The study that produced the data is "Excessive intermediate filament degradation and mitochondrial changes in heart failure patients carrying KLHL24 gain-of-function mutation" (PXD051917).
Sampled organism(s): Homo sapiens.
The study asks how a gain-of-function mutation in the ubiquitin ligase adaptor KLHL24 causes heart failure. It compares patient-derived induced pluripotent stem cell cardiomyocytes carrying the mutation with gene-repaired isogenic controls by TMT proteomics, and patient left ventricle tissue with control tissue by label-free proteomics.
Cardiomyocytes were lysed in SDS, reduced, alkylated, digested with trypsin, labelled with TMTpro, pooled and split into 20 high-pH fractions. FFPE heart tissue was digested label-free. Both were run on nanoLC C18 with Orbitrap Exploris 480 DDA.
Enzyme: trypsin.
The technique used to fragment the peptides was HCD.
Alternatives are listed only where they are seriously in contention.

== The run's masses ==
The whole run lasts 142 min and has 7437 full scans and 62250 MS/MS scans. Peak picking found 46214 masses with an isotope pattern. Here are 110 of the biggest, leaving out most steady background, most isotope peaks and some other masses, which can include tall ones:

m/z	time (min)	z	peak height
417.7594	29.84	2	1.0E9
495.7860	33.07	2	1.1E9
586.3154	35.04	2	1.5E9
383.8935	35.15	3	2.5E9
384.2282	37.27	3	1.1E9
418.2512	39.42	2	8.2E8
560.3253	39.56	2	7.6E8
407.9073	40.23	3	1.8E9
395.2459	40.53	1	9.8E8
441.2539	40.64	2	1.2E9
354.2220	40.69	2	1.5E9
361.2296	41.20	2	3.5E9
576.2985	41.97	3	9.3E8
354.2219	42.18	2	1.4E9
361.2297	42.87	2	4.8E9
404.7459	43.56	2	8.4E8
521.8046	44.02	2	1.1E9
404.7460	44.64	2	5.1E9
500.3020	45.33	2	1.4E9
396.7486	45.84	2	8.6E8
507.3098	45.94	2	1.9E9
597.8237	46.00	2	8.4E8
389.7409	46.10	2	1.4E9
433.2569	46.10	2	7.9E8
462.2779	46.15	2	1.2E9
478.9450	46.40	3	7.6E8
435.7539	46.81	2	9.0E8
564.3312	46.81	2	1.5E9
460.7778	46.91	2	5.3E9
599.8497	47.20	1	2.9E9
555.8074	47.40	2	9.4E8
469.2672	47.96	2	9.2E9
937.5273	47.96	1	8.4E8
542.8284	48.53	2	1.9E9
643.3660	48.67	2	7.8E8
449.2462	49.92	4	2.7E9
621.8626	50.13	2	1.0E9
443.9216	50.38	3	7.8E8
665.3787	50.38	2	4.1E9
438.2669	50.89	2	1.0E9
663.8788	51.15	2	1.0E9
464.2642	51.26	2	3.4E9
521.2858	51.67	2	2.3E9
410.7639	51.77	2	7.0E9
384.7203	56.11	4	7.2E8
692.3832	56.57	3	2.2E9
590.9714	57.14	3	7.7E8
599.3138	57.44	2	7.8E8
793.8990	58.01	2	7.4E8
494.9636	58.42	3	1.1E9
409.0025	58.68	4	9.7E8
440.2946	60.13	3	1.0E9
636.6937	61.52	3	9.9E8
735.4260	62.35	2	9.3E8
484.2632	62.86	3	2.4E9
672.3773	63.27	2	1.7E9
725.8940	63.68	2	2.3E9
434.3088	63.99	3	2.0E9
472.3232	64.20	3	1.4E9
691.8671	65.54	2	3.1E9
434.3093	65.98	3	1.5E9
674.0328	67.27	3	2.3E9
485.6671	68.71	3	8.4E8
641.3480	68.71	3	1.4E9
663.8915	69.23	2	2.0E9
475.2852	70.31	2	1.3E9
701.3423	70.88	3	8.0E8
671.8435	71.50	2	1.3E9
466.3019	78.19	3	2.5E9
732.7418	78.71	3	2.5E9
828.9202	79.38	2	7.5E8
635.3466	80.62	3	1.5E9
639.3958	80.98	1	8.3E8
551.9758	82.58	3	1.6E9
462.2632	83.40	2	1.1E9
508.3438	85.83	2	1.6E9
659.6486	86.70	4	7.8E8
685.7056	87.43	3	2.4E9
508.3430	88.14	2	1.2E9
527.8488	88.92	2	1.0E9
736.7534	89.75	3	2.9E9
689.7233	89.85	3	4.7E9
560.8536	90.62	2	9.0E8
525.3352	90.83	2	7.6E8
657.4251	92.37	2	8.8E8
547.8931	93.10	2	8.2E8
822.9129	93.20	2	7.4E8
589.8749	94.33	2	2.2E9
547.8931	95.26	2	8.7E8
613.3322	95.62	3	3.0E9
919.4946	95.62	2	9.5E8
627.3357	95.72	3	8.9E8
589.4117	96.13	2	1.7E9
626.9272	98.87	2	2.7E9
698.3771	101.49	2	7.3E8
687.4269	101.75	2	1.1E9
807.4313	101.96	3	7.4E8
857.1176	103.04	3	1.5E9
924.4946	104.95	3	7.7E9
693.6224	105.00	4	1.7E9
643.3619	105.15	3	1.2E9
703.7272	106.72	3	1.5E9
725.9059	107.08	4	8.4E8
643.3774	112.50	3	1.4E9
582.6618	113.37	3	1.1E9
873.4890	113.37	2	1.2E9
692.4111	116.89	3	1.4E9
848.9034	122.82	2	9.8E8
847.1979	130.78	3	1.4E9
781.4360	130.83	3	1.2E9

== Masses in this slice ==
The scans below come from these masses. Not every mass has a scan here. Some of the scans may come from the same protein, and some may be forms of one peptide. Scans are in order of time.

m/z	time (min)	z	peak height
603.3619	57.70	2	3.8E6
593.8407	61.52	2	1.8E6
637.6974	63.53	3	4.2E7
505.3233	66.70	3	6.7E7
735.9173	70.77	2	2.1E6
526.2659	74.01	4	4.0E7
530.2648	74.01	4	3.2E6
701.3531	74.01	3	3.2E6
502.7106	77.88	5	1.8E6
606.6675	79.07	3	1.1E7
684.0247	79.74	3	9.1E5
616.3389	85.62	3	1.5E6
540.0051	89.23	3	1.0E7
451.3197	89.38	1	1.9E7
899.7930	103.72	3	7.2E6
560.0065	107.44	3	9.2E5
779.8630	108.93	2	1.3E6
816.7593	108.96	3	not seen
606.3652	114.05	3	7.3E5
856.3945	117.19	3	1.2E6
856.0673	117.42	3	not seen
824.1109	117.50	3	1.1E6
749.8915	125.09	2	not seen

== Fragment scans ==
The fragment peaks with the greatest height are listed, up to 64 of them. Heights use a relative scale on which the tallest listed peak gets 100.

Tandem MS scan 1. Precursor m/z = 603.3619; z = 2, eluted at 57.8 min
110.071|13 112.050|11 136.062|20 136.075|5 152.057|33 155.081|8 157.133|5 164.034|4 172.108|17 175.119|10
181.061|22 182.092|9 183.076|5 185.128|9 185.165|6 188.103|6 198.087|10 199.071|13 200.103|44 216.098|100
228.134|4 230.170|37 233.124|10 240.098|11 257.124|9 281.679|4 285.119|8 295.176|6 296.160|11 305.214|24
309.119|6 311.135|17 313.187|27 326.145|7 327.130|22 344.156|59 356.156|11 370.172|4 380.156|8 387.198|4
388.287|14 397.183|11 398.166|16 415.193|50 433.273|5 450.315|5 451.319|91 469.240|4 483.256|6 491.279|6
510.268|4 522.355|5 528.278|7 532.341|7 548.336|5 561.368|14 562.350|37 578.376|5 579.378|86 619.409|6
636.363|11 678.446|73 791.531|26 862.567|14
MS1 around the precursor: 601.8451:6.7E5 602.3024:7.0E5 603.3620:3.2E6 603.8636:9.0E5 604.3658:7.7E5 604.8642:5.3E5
Peak identities: -
Leading candidate: none found

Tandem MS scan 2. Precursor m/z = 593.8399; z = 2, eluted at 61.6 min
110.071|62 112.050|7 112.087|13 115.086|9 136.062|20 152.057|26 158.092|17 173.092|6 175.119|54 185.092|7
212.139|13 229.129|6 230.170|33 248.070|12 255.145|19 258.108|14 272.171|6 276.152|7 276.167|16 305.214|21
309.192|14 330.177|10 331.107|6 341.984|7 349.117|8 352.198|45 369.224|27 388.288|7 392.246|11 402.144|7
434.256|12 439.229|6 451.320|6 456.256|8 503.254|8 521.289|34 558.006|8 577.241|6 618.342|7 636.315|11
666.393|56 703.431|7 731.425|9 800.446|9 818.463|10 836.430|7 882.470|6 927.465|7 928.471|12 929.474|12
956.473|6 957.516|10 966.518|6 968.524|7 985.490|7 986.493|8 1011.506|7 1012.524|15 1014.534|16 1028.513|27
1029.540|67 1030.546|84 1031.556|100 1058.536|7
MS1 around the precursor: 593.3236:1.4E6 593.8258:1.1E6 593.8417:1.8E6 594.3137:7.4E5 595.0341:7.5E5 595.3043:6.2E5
Peak identities: 175.12 y1; 272.17 y2; 369.22 y3; 456.26 y4; 666.39 y6; 392.25 b1; 521.29 b2; 618.34 b3; 731.43 b4; 818.46 b5; 158.09 y1-NH3; 255.15 y2-NH3; 352.20 y3-NH3; 439.23 y4-NH3; 276.17 y5-H2O 2+; 800.45 b5-H2O; 703.43 a4; 112.09 Imm-R-NH3; 305.21 tag ion
Leading candidate: [+304.2071]-SEPISPPR (99%)
Protein: Myocyte-specific enhancer factor 2A (MEF2A, Q02078)

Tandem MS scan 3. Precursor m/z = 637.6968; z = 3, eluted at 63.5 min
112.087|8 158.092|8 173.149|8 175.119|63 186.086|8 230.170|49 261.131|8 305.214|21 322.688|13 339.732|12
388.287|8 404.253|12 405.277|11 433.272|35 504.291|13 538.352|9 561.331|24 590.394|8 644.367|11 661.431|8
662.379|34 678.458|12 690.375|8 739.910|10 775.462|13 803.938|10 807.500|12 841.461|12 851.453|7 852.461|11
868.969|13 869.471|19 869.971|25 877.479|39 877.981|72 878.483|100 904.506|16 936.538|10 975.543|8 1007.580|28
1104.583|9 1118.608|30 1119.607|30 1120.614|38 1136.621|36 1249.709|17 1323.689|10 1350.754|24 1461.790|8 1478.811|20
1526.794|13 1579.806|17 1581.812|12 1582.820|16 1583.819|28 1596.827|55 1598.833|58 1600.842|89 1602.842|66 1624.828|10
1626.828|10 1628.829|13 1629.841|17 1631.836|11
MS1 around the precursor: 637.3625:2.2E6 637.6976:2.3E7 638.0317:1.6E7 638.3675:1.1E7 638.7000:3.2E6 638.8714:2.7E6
Peak identities: 175.12 y1; 678.46 y3; 339.73 y3 2+; 807.50 y4; 404.25 y4 2+; 936.54 y5; 1007.58 y6; 504.29 y6 2+; 1136.62 y7; 1249.71 y8; 1350.75 y9; 1478.81 y10; 739.91 y10 2+; 433.27 b1; 561.33 b2; 662.38 b3; 775.46 b4; 904.51 b5; 975.54 b6; 1104.58 b7; 158.09 y1-NH3; 590.39 y2-NH3; 661.43 y3-NH3; 1118.61 y7-H2O; 1461.79 y10-NH3; 644.37 b3-H2O; 405.28 a1; 112.09 Imm-R-NH3; 305.21 tag ion; 1119.61 y7-H2O M+1; 1120.61 y7-H2O M+2
Leading candidate: [+304.2071]-QQTLEAEEAK[+304.2071]R (99%)
Protein: Drebrin (DBN1, Q16643)

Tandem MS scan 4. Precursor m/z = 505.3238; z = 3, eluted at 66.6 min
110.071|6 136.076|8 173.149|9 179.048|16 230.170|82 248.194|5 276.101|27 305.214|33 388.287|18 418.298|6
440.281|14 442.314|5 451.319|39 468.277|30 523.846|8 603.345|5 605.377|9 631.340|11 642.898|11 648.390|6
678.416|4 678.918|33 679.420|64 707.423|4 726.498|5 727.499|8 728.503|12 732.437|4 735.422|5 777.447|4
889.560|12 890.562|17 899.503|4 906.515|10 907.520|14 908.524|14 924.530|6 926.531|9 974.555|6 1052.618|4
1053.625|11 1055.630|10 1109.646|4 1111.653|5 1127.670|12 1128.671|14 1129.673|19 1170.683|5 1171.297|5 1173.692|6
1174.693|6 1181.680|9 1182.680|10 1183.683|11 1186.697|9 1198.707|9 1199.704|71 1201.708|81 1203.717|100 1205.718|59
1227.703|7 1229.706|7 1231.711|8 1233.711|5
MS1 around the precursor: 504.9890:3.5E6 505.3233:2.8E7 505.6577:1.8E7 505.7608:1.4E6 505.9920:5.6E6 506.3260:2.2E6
Peak identities: -
Leading candidate: no confident match

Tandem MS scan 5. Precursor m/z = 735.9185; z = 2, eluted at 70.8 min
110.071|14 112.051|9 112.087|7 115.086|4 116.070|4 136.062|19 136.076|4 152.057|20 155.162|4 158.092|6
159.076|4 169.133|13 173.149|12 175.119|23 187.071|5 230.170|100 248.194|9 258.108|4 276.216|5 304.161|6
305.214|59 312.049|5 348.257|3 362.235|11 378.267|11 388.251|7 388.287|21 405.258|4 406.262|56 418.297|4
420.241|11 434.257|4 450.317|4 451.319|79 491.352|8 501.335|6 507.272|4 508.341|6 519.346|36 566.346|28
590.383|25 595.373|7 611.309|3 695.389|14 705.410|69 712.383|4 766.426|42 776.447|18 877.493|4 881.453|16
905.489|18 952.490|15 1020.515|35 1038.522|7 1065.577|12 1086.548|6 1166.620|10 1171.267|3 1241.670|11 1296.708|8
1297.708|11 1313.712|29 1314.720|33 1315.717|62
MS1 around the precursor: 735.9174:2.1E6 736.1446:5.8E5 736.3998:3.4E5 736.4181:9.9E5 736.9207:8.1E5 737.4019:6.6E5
Peak identities: 451.32 y1; 566.35 y2; 695.39 y3; 766.43 y4; 881.45 y5; 952.49 y6; 1065.58 y7; 406.26 b1; 519.35 b2; 590.38 b3; 705.41 b4; 776.45 b5; 905.49 b6; 1020.52 b7; 501.34 b2-H2O; 378.27 a1; 491.35 a2; 877.49 a6; 159.08 AD-CO internal; 187.07 AD internal; 258.11 ADA internal; 305.21 tag ion
Leading candidate: [+304.2071]-TLADAEDK[+304.2071] (99%)
Protein: Poly(A) RNA polymerase, mitochondrial (MTPAP, Q9NVV4)

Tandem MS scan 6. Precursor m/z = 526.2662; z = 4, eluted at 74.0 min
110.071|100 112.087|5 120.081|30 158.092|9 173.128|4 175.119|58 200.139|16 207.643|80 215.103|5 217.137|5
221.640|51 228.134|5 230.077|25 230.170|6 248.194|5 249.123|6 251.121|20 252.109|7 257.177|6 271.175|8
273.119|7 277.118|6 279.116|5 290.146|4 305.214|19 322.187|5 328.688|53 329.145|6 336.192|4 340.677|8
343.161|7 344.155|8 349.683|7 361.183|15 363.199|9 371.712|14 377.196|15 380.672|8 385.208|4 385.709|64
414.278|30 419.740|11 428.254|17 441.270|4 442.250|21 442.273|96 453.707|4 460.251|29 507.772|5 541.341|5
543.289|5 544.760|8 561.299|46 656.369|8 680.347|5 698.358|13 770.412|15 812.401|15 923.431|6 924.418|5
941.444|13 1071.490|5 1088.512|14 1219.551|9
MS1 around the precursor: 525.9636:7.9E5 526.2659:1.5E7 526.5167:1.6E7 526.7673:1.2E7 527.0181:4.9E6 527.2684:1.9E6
Peak identities: 175.12 y1; 290.15 y2; 361.18 y3; 460.25 y4; 561.30 y5; 698.36 y6; 349.68 y6 2+; 812.40 y7; 941.44 y8; 1088.51 y9; 544.76 y9 2+; 1219.55 y10; 442.27 b1; 221.64 b1 2+; 541.34 b2; 271.18 b2 2+; 656.37 b3; 328.69 b3 2+; 770.41 b4; 385.71 b4 2+; 442.25 b5 2+; 507.77 b6 2+; 158.09 y1-NH3; 273.12 y2-NH3; 344.16 y3-NH3; 543.29 y5-H2O; 680.35 y6-H2O; 340.68 y6-H2O 2+; 923.43 y8-H2O; 924.42 y8-NH3; 1071.49 y9-NH3; 377.20 b4-NH3 2+; 414.28 a1; 200.14 NI-CO internal; 215.10 VD internal; 228.13 NI internal; 230.08 DN internal; 249.12 FE-CO internal; 251.12 MF-CO internal; 252.11 NH internal; 277.12 FE internal; 279.12 MF internal; 329.15 VDN internal; 343.16 DNI internal; 110.07 Imm-H; 112.09 Imm-R-NH3; 120.08 Imm-F; 305.21 tag ion
Leading candidate: [+304.2071]-HVDNIMFENHTVADR (99%)
Protein: Nuclear protein localization protein 4 homolog (NPLOC4, Q8TAT6)

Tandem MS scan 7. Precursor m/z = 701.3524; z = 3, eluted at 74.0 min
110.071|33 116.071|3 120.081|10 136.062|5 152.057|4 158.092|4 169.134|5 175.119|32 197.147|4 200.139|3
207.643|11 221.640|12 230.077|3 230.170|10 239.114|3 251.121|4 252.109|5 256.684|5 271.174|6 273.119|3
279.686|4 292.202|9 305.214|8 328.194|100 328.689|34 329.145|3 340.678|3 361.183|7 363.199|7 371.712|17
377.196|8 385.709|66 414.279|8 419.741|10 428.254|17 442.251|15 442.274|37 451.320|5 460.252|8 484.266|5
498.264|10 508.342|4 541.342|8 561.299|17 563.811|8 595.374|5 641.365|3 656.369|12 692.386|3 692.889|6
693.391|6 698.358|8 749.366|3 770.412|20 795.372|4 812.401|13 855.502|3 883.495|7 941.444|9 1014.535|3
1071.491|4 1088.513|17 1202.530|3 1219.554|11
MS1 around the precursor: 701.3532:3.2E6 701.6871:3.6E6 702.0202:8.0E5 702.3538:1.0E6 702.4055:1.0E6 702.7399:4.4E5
The same neutral mass as scan 6, in a different charge state and at about the same time. Shared peaks include that scan's y3, y4, y5, y6, y7, y8, y9 and y10.
Peak identities: 175.12 y1; 361.18 y3; 460.25 y4; 561.30 y5; 698.36 y6; 812.40 y7; 941.44 y8; 1088.51 y9; 1219.55 y10; 442.27 b1; 221.64 b1 2+; 541.34 b2; 271.17 b2 2+; 656.37 b3; 328.69 b3 2+; 770.41 b4; 385.71 b4 2+; 883.50 b5; 442.25 b5 2+; 1014.54 b6; 158.09 y1-NH3; 273.12 y2-NH3; 340.68 y6-H2O 2+; 795.37 y7-NH3; 1071.49 y9-NH3; 1202.53 y10-NH3; 377.20 b4-NH3 2+; 414.28 a1; 855.50 a5; 230.08 DN internal; 239.11 HT internal; 252.11 NH internal; 329.15 VDN internal; 110.07 Imm-H; 120.08 Imm-F; 305.21 tag ion
Leading candidate: [+304.2071]-HVDNIMFENHTVADR (99%)
Protein: Nuclear protein localization protein 4 homolog (NPLOC4, Q8TAT6)

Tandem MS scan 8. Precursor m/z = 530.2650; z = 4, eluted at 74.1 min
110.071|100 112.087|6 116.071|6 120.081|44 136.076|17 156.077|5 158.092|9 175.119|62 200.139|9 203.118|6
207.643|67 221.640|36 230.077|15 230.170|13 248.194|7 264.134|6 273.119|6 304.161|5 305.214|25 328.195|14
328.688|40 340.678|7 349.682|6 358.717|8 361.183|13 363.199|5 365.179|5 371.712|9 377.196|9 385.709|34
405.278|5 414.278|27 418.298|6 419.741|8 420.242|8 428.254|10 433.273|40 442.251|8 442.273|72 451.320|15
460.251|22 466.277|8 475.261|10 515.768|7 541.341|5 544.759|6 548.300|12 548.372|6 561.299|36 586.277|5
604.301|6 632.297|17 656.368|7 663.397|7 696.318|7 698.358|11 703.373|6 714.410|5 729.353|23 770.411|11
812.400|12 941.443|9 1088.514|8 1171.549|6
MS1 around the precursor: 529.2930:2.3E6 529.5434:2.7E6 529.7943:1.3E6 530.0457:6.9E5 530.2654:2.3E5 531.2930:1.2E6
Relative to scan 6, this peptide measures about 16.00 Da heavier. The peaks in common include that scan's y4, y5, y6, y6 2+, y7, y8, y9 and y9 2+. Moved by the same mass, divided by the ion's charge: that scan's b6 2+ to 515.77.
Peak identities: 175.12 y1; 361.18 y3; 460.25 y4; 561.30 y5; 698.36 y6; 349.68 y6 2+; 812.40 y7; 941.44 y8; 1088.51 y9; 544.76 y9 2+; 442.27 b1; 221.64 b1 2+; 541.34 b2; 656.37 b3; 328.69 b3 2+; 770.41 b4; 385.71 b4 2+; 442.25 b5 2+; 515.77 b6 2+; 158.09 y1-NH3; 273.12 y2-NH3; 340.68 y6-H2O 2+; 1171.55 y10-CH4SO; 377.20 b4-NH3 2+; 414.28 a1; 230.08 DN internal; 110.07 Imm-H; 112.09 Imm-R-NH3; 120.08 Imm-F; 305.21 tag ion
Leading candidate: [+304.2071]-HVDNIM[+15.9949]FENHTVADR (99%)
Protein: Nuclear protein localization protein 4 homolog (NPLOC4, Q8TAT6)

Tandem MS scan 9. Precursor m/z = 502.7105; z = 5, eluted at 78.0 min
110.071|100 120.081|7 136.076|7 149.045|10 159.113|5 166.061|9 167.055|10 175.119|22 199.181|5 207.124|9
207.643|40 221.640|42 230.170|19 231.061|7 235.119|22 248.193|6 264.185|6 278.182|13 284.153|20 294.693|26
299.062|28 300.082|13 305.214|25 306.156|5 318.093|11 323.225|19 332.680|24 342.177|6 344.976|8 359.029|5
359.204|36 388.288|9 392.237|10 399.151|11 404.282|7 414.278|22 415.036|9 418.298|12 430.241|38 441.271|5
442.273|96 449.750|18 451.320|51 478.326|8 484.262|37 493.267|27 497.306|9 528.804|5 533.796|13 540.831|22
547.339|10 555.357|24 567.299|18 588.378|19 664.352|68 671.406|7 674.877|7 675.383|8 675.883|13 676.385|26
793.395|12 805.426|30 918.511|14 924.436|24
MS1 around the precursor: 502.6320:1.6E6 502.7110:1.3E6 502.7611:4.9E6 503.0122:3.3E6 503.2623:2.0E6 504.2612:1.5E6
Peak identities: -
Leading candidate: unidentified
Seems to contain ions of: [+304.2071]-HLLDDSVMEPHAPSR, 4+, precursor 502.76. Ions: 175.12 y1; 359.20 y3; 430.24 y4; 555.36 b2; 567.30 y5; 664.35 y6; 793.40 y7; 924.44 y8

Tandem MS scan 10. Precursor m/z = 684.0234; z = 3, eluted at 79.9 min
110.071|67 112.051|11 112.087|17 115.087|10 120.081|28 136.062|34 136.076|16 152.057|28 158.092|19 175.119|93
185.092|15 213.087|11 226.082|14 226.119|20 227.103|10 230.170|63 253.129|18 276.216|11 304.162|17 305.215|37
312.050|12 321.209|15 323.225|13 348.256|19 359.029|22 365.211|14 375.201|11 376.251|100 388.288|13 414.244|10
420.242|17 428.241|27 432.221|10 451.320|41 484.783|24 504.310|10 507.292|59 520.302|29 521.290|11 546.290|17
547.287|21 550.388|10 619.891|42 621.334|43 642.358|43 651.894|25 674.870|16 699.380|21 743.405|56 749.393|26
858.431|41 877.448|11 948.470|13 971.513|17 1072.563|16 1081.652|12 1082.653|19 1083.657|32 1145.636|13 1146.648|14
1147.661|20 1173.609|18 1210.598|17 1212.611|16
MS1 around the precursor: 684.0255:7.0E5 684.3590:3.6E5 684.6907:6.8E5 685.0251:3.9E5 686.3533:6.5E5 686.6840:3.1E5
Peak identities: 175.12 y1; 304.16 y2; 642.36 y5; 743.41 y6; 858.43 y7; 971.51 y8; 1072.56 y9; 1173.61 y10; 376.25 b1; 507.29 b2; 621.33 b3; 749.39 b4; 877.45 b5; 158.09 y1-NH3; 348.26 a1; 112.09 Imm-R-NH3; 305.22 tag ion
Leading candidate: [+304.2071]-AMNQQTTLDTPQLER (99%)
Protein: E3 ubiquitin-protein ligase UBR5 (UBR5, O95071)

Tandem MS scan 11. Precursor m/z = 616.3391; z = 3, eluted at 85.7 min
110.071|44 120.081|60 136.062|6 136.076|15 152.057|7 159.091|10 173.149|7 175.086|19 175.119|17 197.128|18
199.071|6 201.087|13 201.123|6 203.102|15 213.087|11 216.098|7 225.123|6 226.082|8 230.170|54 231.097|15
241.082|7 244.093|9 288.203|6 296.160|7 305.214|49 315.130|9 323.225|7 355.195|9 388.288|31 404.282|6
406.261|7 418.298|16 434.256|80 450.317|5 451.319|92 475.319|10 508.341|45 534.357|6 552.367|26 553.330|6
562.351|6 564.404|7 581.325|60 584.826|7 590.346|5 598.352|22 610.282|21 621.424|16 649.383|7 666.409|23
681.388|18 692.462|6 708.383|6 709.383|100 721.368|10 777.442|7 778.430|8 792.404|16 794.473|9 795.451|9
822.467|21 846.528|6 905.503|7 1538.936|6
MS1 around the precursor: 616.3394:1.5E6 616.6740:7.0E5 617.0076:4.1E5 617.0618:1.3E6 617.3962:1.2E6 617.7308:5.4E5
Peak identities: 451.32 y1; 552.37 y2; 666.41 y3; 795.45 y4; 434.26 b1; 581.33 b2; 709.38 b3; 822.47 b4; 534.36 y2-H2O; 649.38 y3-NH3; 777.44 y4-H2O; 778.43 y4-NH3; 905.50 b5-H2O; 406.26 a1; 553.33 a2; 681.39 a3; 794.47 a4; 203.10 TE-CO internal; 213.09 TE-H2O internal; 216.10 NT internal; 226.08 EN-H2O internal; 231.10 TE internal; 244.09 EN internal; 120.08 Imm-F; 305.21 tag ion
Leading candidate: [+304.2071]-EFQLTEENTK[+304.2071] (99%)
Protein: Poly(A) RNA polymerase, mitochondrial (MTPAP, Q9NVV4)

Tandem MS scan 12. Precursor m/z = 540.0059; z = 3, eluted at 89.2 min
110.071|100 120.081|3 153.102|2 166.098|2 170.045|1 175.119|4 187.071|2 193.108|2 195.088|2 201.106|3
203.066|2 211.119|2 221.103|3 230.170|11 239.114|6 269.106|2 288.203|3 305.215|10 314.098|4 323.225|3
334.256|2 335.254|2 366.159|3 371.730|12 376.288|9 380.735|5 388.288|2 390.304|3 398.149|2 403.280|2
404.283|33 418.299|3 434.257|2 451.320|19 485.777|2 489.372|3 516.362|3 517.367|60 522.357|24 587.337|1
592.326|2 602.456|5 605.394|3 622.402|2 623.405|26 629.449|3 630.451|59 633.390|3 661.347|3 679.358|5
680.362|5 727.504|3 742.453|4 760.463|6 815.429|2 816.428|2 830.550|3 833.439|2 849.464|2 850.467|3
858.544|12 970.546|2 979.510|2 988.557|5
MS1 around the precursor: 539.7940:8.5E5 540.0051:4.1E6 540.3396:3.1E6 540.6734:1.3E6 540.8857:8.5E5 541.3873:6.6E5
Peak identities: 451.32 y1; 522.36 y2; 623.41 y3; 760.46 y4; 380.74 y4 2+; 988.56 y6; 404.28 b1; 517.37 b2; 630.45 b3; 727.50 b4; 858.54 b5; 605.39 y3-H2O; 742.45 y4-H2O; 371.73 y4-H2O 2+; 970.55 y6-H2O; 485.78 y6-H2O 2+; 376.29 a1; 489.37 a2; 602.46 a3; 830.55 a5; 211.12 HT-CO internal; 221.10 HT-H2O internal; 239.11 HT internal; 269.11 MH internal; 366.16 PMH internal; 110.07 Imm-H; 305.22 tag ion
Leading candidate: [+304.2071]-VLIPMHTAK[+304.2071] (99%)
Protein: Serine/threonine-protein phosphatase 2A 56 kDa regulatory subunit alpha isoform (PPP2R5A, Q15172)

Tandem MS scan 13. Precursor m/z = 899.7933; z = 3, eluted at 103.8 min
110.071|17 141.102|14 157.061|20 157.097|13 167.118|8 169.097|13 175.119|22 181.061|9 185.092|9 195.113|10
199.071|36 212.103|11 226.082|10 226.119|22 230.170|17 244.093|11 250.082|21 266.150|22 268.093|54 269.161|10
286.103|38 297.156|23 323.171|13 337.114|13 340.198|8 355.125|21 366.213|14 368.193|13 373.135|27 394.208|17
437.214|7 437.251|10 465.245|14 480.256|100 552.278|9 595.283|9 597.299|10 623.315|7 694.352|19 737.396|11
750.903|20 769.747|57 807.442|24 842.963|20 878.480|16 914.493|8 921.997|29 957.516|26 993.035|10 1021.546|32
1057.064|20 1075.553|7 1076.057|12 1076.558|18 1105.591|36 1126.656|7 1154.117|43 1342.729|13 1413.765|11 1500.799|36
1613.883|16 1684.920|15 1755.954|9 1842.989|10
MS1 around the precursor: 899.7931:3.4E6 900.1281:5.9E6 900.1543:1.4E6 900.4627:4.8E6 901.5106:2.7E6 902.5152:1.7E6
Peak identities: 175.12 y1; 480.26 y4; 595.28 y5; 694.35 y6; 1126.66 y7; 1342.73 y9; 1413.77 y10; 1500.80 y11; 750.90 y11 2+; 1613.88 y12; 807.44 y12 2+; 1684.92 y13; 842.96 y13 2+; 1755.95 y14; 878.48 y14 2+; 1842.99 y15; 922.00 y15 2+; 957.52 y16 2+; 993.04 y17 2+; 1021.55 y18 2+; 1057.06 y19 2+; 1105.59 y20 2+; 1154.12 y21 2+; 199.07 b2-H2O; 286.10 b3-H2O; 373.14 b4-H2O; 141.10 PA-CO internal; 157.10 SP-CO internal; 167.12 PP-CO internal; 169.10 PA internal; 185.09 SP internal; 195.11 PP internal; 226.12 PAG internal; 266.15 PPA internal; 297.16 PAGA internal; 323.17 PPAG internal; 368.19 PAGAA internal; 394.21 PPAGA internal; 465.25 PPAGAA internal
Leading candidate: [+42.0106]-SSSSPPAGAASAAISASEK[+304.2071]VDGFTR (99%)
Protein: Serine/threonine-protein phosphatase 2A 56 kDa regulatory subunit alpha isoform (PPP2R5A, Q15172)

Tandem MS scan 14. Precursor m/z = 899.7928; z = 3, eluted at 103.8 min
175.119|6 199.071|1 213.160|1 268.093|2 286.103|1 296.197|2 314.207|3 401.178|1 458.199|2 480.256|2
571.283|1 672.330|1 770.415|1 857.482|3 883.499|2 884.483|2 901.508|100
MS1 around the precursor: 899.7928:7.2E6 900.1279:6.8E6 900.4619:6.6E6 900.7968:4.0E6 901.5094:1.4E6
Peak identities: 175.12 y1; 480.26 y4; 199.07 b2-H2O; 286.10 b3-H2O
Leading candidate: [+42.0106]-SSSSPPAGAASAAISASEK[+304.2071]VDGFTR (60%); else something else (40%)
Protein: Serine/threonine-protein phosphatase 2A 56 kDa regulatory subunit alpha isoform (PPP2R5A, Q15172), if the peptide is right

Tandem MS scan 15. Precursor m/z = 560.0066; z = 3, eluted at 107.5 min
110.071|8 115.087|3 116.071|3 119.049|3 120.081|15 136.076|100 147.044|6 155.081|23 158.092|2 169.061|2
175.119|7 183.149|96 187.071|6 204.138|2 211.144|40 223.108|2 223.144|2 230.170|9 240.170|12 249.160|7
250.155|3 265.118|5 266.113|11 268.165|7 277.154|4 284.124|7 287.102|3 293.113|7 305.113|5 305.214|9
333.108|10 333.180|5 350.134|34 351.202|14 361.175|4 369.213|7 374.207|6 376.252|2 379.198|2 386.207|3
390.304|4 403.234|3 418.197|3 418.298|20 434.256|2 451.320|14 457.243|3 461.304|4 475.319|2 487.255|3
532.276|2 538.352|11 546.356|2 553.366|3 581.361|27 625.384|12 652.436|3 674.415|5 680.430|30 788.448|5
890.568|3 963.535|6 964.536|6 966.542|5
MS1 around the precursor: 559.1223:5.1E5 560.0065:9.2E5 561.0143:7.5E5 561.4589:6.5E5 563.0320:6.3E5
Peak identities: 451.32 y1; 538.35 y2; 625.38 y3; 788.45 y4; 418.30 b1; 581.36 b2; 680.43 b3; 890.57 b5; 390.30 a1; 553.37 a2; 652.44 a3; 374.21 PLY internal; 136.08 Imm-Y; 305.21 tag ion
Leading candidate: [+304.2071]-LYVPLYSSK[+304.2071] (99%)
Protein: E3 ubiquitin-protein ligase UBR5 (UBR5, O95071)

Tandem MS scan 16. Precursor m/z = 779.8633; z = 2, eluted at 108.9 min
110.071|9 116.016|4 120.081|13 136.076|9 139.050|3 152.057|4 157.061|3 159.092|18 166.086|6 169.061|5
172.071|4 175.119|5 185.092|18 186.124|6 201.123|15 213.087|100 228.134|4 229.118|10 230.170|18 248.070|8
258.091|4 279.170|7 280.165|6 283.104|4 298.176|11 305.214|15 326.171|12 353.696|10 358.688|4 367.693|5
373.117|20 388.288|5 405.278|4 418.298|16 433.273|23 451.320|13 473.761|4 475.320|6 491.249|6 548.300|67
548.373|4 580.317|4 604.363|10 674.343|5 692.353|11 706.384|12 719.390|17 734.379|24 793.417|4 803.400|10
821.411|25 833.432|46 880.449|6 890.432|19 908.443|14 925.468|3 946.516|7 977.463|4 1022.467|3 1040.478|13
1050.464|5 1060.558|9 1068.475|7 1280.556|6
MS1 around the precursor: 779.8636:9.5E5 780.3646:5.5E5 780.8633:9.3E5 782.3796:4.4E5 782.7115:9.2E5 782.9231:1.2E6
Peak identities: 166.09 y1; 279.17 y2; 491.25 y4; 433.27 b1; 548.30 b2; 734.38 b3; 821.41 b4; 908.44 b5; 1068.48 b6; 1280.56 b8; 803.40 b4-H2O; 890.43 b5-H2O; 1050.46 b6-H2O; 405.28 a1; 706.38 a3; 793.42 a4; 880.45 a5; 1040.48 a6; 326.17 PDI internal; 373.12 C[+57.0215]PD internal; 120.08 Imm-F; 159.09 Imm-W; 305.21 tag ion
Leading candidate: [+304.2071]-QDWSSC[+57.0215]PDIF (99%)
Protein: Oxysterol-binding protein 1 (OSBP, P22059)

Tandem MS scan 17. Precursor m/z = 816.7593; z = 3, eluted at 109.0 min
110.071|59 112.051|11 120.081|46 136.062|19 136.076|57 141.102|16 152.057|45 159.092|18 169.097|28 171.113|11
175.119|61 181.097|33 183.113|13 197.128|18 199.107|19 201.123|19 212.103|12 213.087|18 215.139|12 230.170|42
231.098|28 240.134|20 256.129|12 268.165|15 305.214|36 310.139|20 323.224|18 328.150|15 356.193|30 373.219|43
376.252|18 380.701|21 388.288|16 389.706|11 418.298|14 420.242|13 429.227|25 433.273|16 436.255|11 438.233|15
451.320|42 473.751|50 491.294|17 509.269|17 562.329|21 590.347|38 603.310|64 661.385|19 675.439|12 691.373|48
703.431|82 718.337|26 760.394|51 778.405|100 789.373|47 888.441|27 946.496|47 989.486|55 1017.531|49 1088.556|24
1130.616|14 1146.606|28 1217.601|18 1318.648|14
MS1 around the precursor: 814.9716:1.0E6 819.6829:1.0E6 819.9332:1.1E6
Peak identities: 175.12 y1; 373.22 y3; 603.31 y5; 718.34 y6; 789.37 y7; 888.44 y8; 989.49 y9; 1088.56 y10; 1217.60 y11; 1318.65 y12; 491.29 b1; 562.33 b2; 691.37 b3; 778.41 b4; 946.50 b6; 1017.53 b7; 1130.62 b8; 356.19 y3-NH3; 760.39 b4-H2O; 141.10 PA-CO internal; 169.10 PA internal; 171.11 VA internal; 181.10 PT-H2O internal; 183.11 VT-H2O internal; 197.13 LT-H2O internal; 199.11 PT internal; 201.12 VT internal; 213.09 TE-H2O internal; 215.14 LT internal; 231.10 TE internal; 240.13 PAA internal; 256.13 SPA internal; 310.14 TEP-H2O internal; 328.15 TEP internal; 159.09 Imm-W; 305.21 tag ion
Leading candidate: [+304.2071]-WAESPAALTEVTVADTEPTR (99%)
Protein: Piezo-type mechanosensitive ion channel component 1 (PIEZO1, Q92508)

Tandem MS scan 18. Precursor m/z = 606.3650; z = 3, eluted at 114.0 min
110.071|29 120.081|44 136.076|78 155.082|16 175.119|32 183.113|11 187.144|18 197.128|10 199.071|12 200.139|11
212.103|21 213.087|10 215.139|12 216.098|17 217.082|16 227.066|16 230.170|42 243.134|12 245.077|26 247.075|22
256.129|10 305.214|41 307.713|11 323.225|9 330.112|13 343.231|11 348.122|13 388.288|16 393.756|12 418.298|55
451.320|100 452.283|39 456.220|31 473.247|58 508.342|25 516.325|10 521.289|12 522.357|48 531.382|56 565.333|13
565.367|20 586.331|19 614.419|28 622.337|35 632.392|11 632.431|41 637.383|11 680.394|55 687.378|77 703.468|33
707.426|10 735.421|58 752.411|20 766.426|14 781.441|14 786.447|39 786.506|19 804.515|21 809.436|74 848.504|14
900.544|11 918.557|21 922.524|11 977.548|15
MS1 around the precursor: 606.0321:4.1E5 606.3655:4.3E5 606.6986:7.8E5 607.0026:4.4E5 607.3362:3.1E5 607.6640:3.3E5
Peak identities: 175.12 y1; 473.25 y4; 586.33 y5; 687.38 y6; 786.45 y7; 418.30 b1; 531.38 b2; 632.43 b3; 703.47 b4; 804.52 b5; 918.56 b6; 456.22 y4-NH3; 614.42 b3-H2O; 786.51 b5-H2O; 900.54 b6-H2O; 305.21 tag ion
Leading candidate: [+304.2071]-LLTATNLVTLPNSR (99%)
Protein: E3 ubiquitin-protein ligase UBR5 (UBR5, O95071)
Looks chimeric with: [+304.2071]-FLDELEDEAK[+304.2071], 3+, precursor 606.33. Ions: 451.32 y1; 522.36 y2; 565.37 b2; 680.39 b3; 766.43 y4; 809.44 b4; 922.52 b5

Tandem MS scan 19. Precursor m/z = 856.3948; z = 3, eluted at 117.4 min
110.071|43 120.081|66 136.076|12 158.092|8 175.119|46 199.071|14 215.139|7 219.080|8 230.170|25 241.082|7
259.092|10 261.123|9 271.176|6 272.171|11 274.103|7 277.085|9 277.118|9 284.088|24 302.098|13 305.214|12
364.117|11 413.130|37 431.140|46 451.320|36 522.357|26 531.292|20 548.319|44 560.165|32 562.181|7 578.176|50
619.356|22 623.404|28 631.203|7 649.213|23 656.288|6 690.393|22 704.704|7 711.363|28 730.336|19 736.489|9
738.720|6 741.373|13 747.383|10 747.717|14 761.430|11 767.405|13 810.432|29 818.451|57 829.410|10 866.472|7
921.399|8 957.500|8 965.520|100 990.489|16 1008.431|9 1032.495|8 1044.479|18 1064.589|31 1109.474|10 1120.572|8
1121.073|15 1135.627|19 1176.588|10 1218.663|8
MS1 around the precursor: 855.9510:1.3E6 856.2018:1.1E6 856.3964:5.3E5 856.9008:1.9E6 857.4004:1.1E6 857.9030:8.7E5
Peak identities: 175.12 y1; 272.17 y2; 921.40 y9; 1008.43 y10; 1109.47 y11; 711.36 b4; 810.43 b5; 957.50 b6; 158.09 y1-NH3; 120.08 Imm-F; 305.21 tag ion
Leading candidate: [+304.2071]-GFSDVFEEEITSGGFC[+57.0215]GGNPR via the M+1 peak (75%); else something else (25%)
Protein: DENN domain-containing protein 1B (DENND1B, Q6P3S1), if the peptide is right

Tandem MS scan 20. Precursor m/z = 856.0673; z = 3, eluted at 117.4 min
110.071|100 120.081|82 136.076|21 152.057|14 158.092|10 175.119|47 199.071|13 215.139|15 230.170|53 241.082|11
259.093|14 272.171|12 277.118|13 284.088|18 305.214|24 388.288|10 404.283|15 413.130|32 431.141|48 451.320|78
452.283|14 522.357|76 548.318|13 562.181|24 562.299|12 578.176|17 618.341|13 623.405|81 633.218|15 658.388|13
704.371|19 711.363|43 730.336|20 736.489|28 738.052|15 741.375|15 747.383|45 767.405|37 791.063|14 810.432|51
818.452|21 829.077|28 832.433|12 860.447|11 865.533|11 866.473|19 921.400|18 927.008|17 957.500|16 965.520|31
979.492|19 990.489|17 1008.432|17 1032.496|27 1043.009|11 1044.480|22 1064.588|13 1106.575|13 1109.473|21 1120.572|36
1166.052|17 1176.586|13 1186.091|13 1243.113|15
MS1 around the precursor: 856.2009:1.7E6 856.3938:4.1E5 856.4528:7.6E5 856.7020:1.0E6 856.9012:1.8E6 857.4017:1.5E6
Peak identities: 175.12 y1; 272.17 y2; 921.40 y9; 1008.43 y10; 1109.47 y11; 711.36 b4; 810.43 b5; 957.50 b6; 158.09 y1-NH3; 120.08 Imm-F; 305.21 tag ion
Leading candidate: [+304.2071]-GFSDVFEEEITSGGFC[+57.0215]GGNPR (90%)
Protein: DENN domain-containing protein 1B (DENND1B, Q6P3S1)

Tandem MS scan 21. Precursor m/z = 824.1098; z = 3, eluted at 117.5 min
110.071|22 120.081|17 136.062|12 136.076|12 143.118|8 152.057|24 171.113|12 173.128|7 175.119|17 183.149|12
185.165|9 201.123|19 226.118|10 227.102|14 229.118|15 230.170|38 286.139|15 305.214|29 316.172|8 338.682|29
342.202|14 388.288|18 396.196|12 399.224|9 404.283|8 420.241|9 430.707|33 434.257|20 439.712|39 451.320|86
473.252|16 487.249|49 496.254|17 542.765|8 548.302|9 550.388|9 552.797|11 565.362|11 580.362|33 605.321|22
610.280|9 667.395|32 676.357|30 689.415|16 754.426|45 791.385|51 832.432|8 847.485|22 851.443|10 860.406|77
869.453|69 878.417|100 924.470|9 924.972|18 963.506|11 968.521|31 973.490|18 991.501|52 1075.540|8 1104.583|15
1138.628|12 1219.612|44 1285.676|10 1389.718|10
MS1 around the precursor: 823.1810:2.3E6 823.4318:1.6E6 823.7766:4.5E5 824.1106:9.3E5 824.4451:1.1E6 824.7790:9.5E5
Peak identities: 451.32 y1; 580.36 y2; 667.40 y3; 754.43 y4; 869.45 y5; 968.52 y6; 1138.63 y8; 434.26 b1; 548.30 b2; 605.32 b3; 676.36 b4; 791.39 b5; 878.42 b6; 991.50 b7; 1104.58 b8; 1219.61 b9; 1389.72 b11; 851.44 y5-H2O; 860.41 b6-H2O; 973.49 b7-H2O; 963.51 a7; 143.12 LG-CO internal; 171.11 LG internal; 173.13 SI-CO internal; 201.12 SI internal; 229.12 LD internal; 286.14 DLG internal; 342.20 ILD internal; 399.22 LDLG internal; 305.21 tag ion
Leading candidate: [+304.2071]-ENGADSILDLGLVDSSEK[+304.2071] (99%)
Protein: E3 ubiquitin-protein ligase UBR5 (UBR5, O95071)

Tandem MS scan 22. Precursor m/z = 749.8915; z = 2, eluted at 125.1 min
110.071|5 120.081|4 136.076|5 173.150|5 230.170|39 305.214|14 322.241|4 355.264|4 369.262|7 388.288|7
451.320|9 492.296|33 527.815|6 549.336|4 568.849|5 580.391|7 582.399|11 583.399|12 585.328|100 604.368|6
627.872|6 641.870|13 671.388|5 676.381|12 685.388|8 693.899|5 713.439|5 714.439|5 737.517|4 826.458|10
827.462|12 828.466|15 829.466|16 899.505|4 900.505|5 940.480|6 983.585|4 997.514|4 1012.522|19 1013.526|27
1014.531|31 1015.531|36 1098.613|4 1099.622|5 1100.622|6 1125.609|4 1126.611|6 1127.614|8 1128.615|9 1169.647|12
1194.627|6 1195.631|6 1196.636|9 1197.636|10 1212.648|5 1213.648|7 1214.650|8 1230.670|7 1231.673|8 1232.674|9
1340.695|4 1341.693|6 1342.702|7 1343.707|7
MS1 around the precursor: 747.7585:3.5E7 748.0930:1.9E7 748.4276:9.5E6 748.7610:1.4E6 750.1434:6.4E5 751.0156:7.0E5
Peak identities: -
Leading candidate: no peptide assigned

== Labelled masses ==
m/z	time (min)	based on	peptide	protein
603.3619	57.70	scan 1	not assigned	-
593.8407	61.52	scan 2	[+304.2071]-SEPISPPR	MEF2A
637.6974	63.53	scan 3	[+304.2071]-QQTLEAEEAK[+304.2071]R	DBN1
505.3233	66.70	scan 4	not assigned	-
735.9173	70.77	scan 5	[+304.2071]-TLADAEDK[+304.2071]	MTPAP
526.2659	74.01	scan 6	[+304.2071]-HVDNIMFENHTVADR	NPLOC4
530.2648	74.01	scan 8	[+304.2071]-HVDNIM[+15.9949]FENHTVADR	NPLOC4
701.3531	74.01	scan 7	[+304.2071]-HVDNIMFENHTVADR	NPLOC4
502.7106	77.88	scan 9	not assigned	-
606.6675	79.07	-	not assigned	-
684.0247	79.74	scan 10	[+304.2071]-AMNQQTTLDTPQLER	UBR5
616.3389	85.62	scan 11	[+304.2071]-EFQLTEENTK[+304.2071]	MTPAP
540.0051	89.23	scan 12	[+304.2071]-VLIPMHTAK[+304.2071]	PPP2R5A
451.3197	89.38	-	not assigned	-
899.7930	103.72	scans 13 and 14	[+42.0106]-SSSSPPAGAASAAISASEK[+304.2071]VDGFTR	PPP2R5A
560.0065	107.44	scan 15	[+304.2071]-LYVPLYSSK[+304.2071]	UBR5
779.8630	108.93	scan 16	[+304.2071]-QDWSSC[+57.0215]PDIF	OSBP
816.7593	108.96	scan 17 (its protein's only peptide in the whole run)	[+304.2071]-WAESPAALTEVTVADTEPTR	PIEZO1 (rests on one peptide)
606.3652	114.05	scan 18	[+304.2071]-LLTATNLVTLPNSR	UBR5
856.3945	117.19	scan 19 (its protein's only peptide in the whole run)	[+304.2071]-GFSDVFEEEITSGGFC[+57.0215]GGNPR via the M+1 peak (uncertain)	DENND1B, if the peptide is right (rests on one peptide)
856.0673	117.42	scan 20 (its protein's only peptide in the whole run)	[+304.2071]-GFSDVFEEEITSGGFC[+57.0215]GGNPR	DENND1B (rests on one peptide)
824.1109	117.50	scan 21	[+304.2071]-ENGADSILDLGLVDSSEK[+304.2071]	UBR5
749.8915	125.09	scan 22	not assigned	-

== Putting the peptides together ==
- Scans 5 and 11: 2 peptides of Poly(A) RNA polymerase, mitochondrial (MTPAP, Q9NVV4). These scans cover residues 196-205 and 404-411 of its 582 residues.
- Scans 10, 15, 18 and 21: 4 peptides of E3 ubiquitin-protein ligase UBR5 (UBR5, O95071). These scans cover residues 1258-1271, 1960-1974, 2455-2472 and 2772-2780 of its 2799 residues.
- Scans 12 and 13: 2 peptides of Serine/threonine-protein phosphatase 2A 56 kDa regulatory subunit alpha isoform (PPP2R5A, Q15172). These scans cover residues 2-26 and 275-283 of its 486 residues. Scan 14 may belong here too.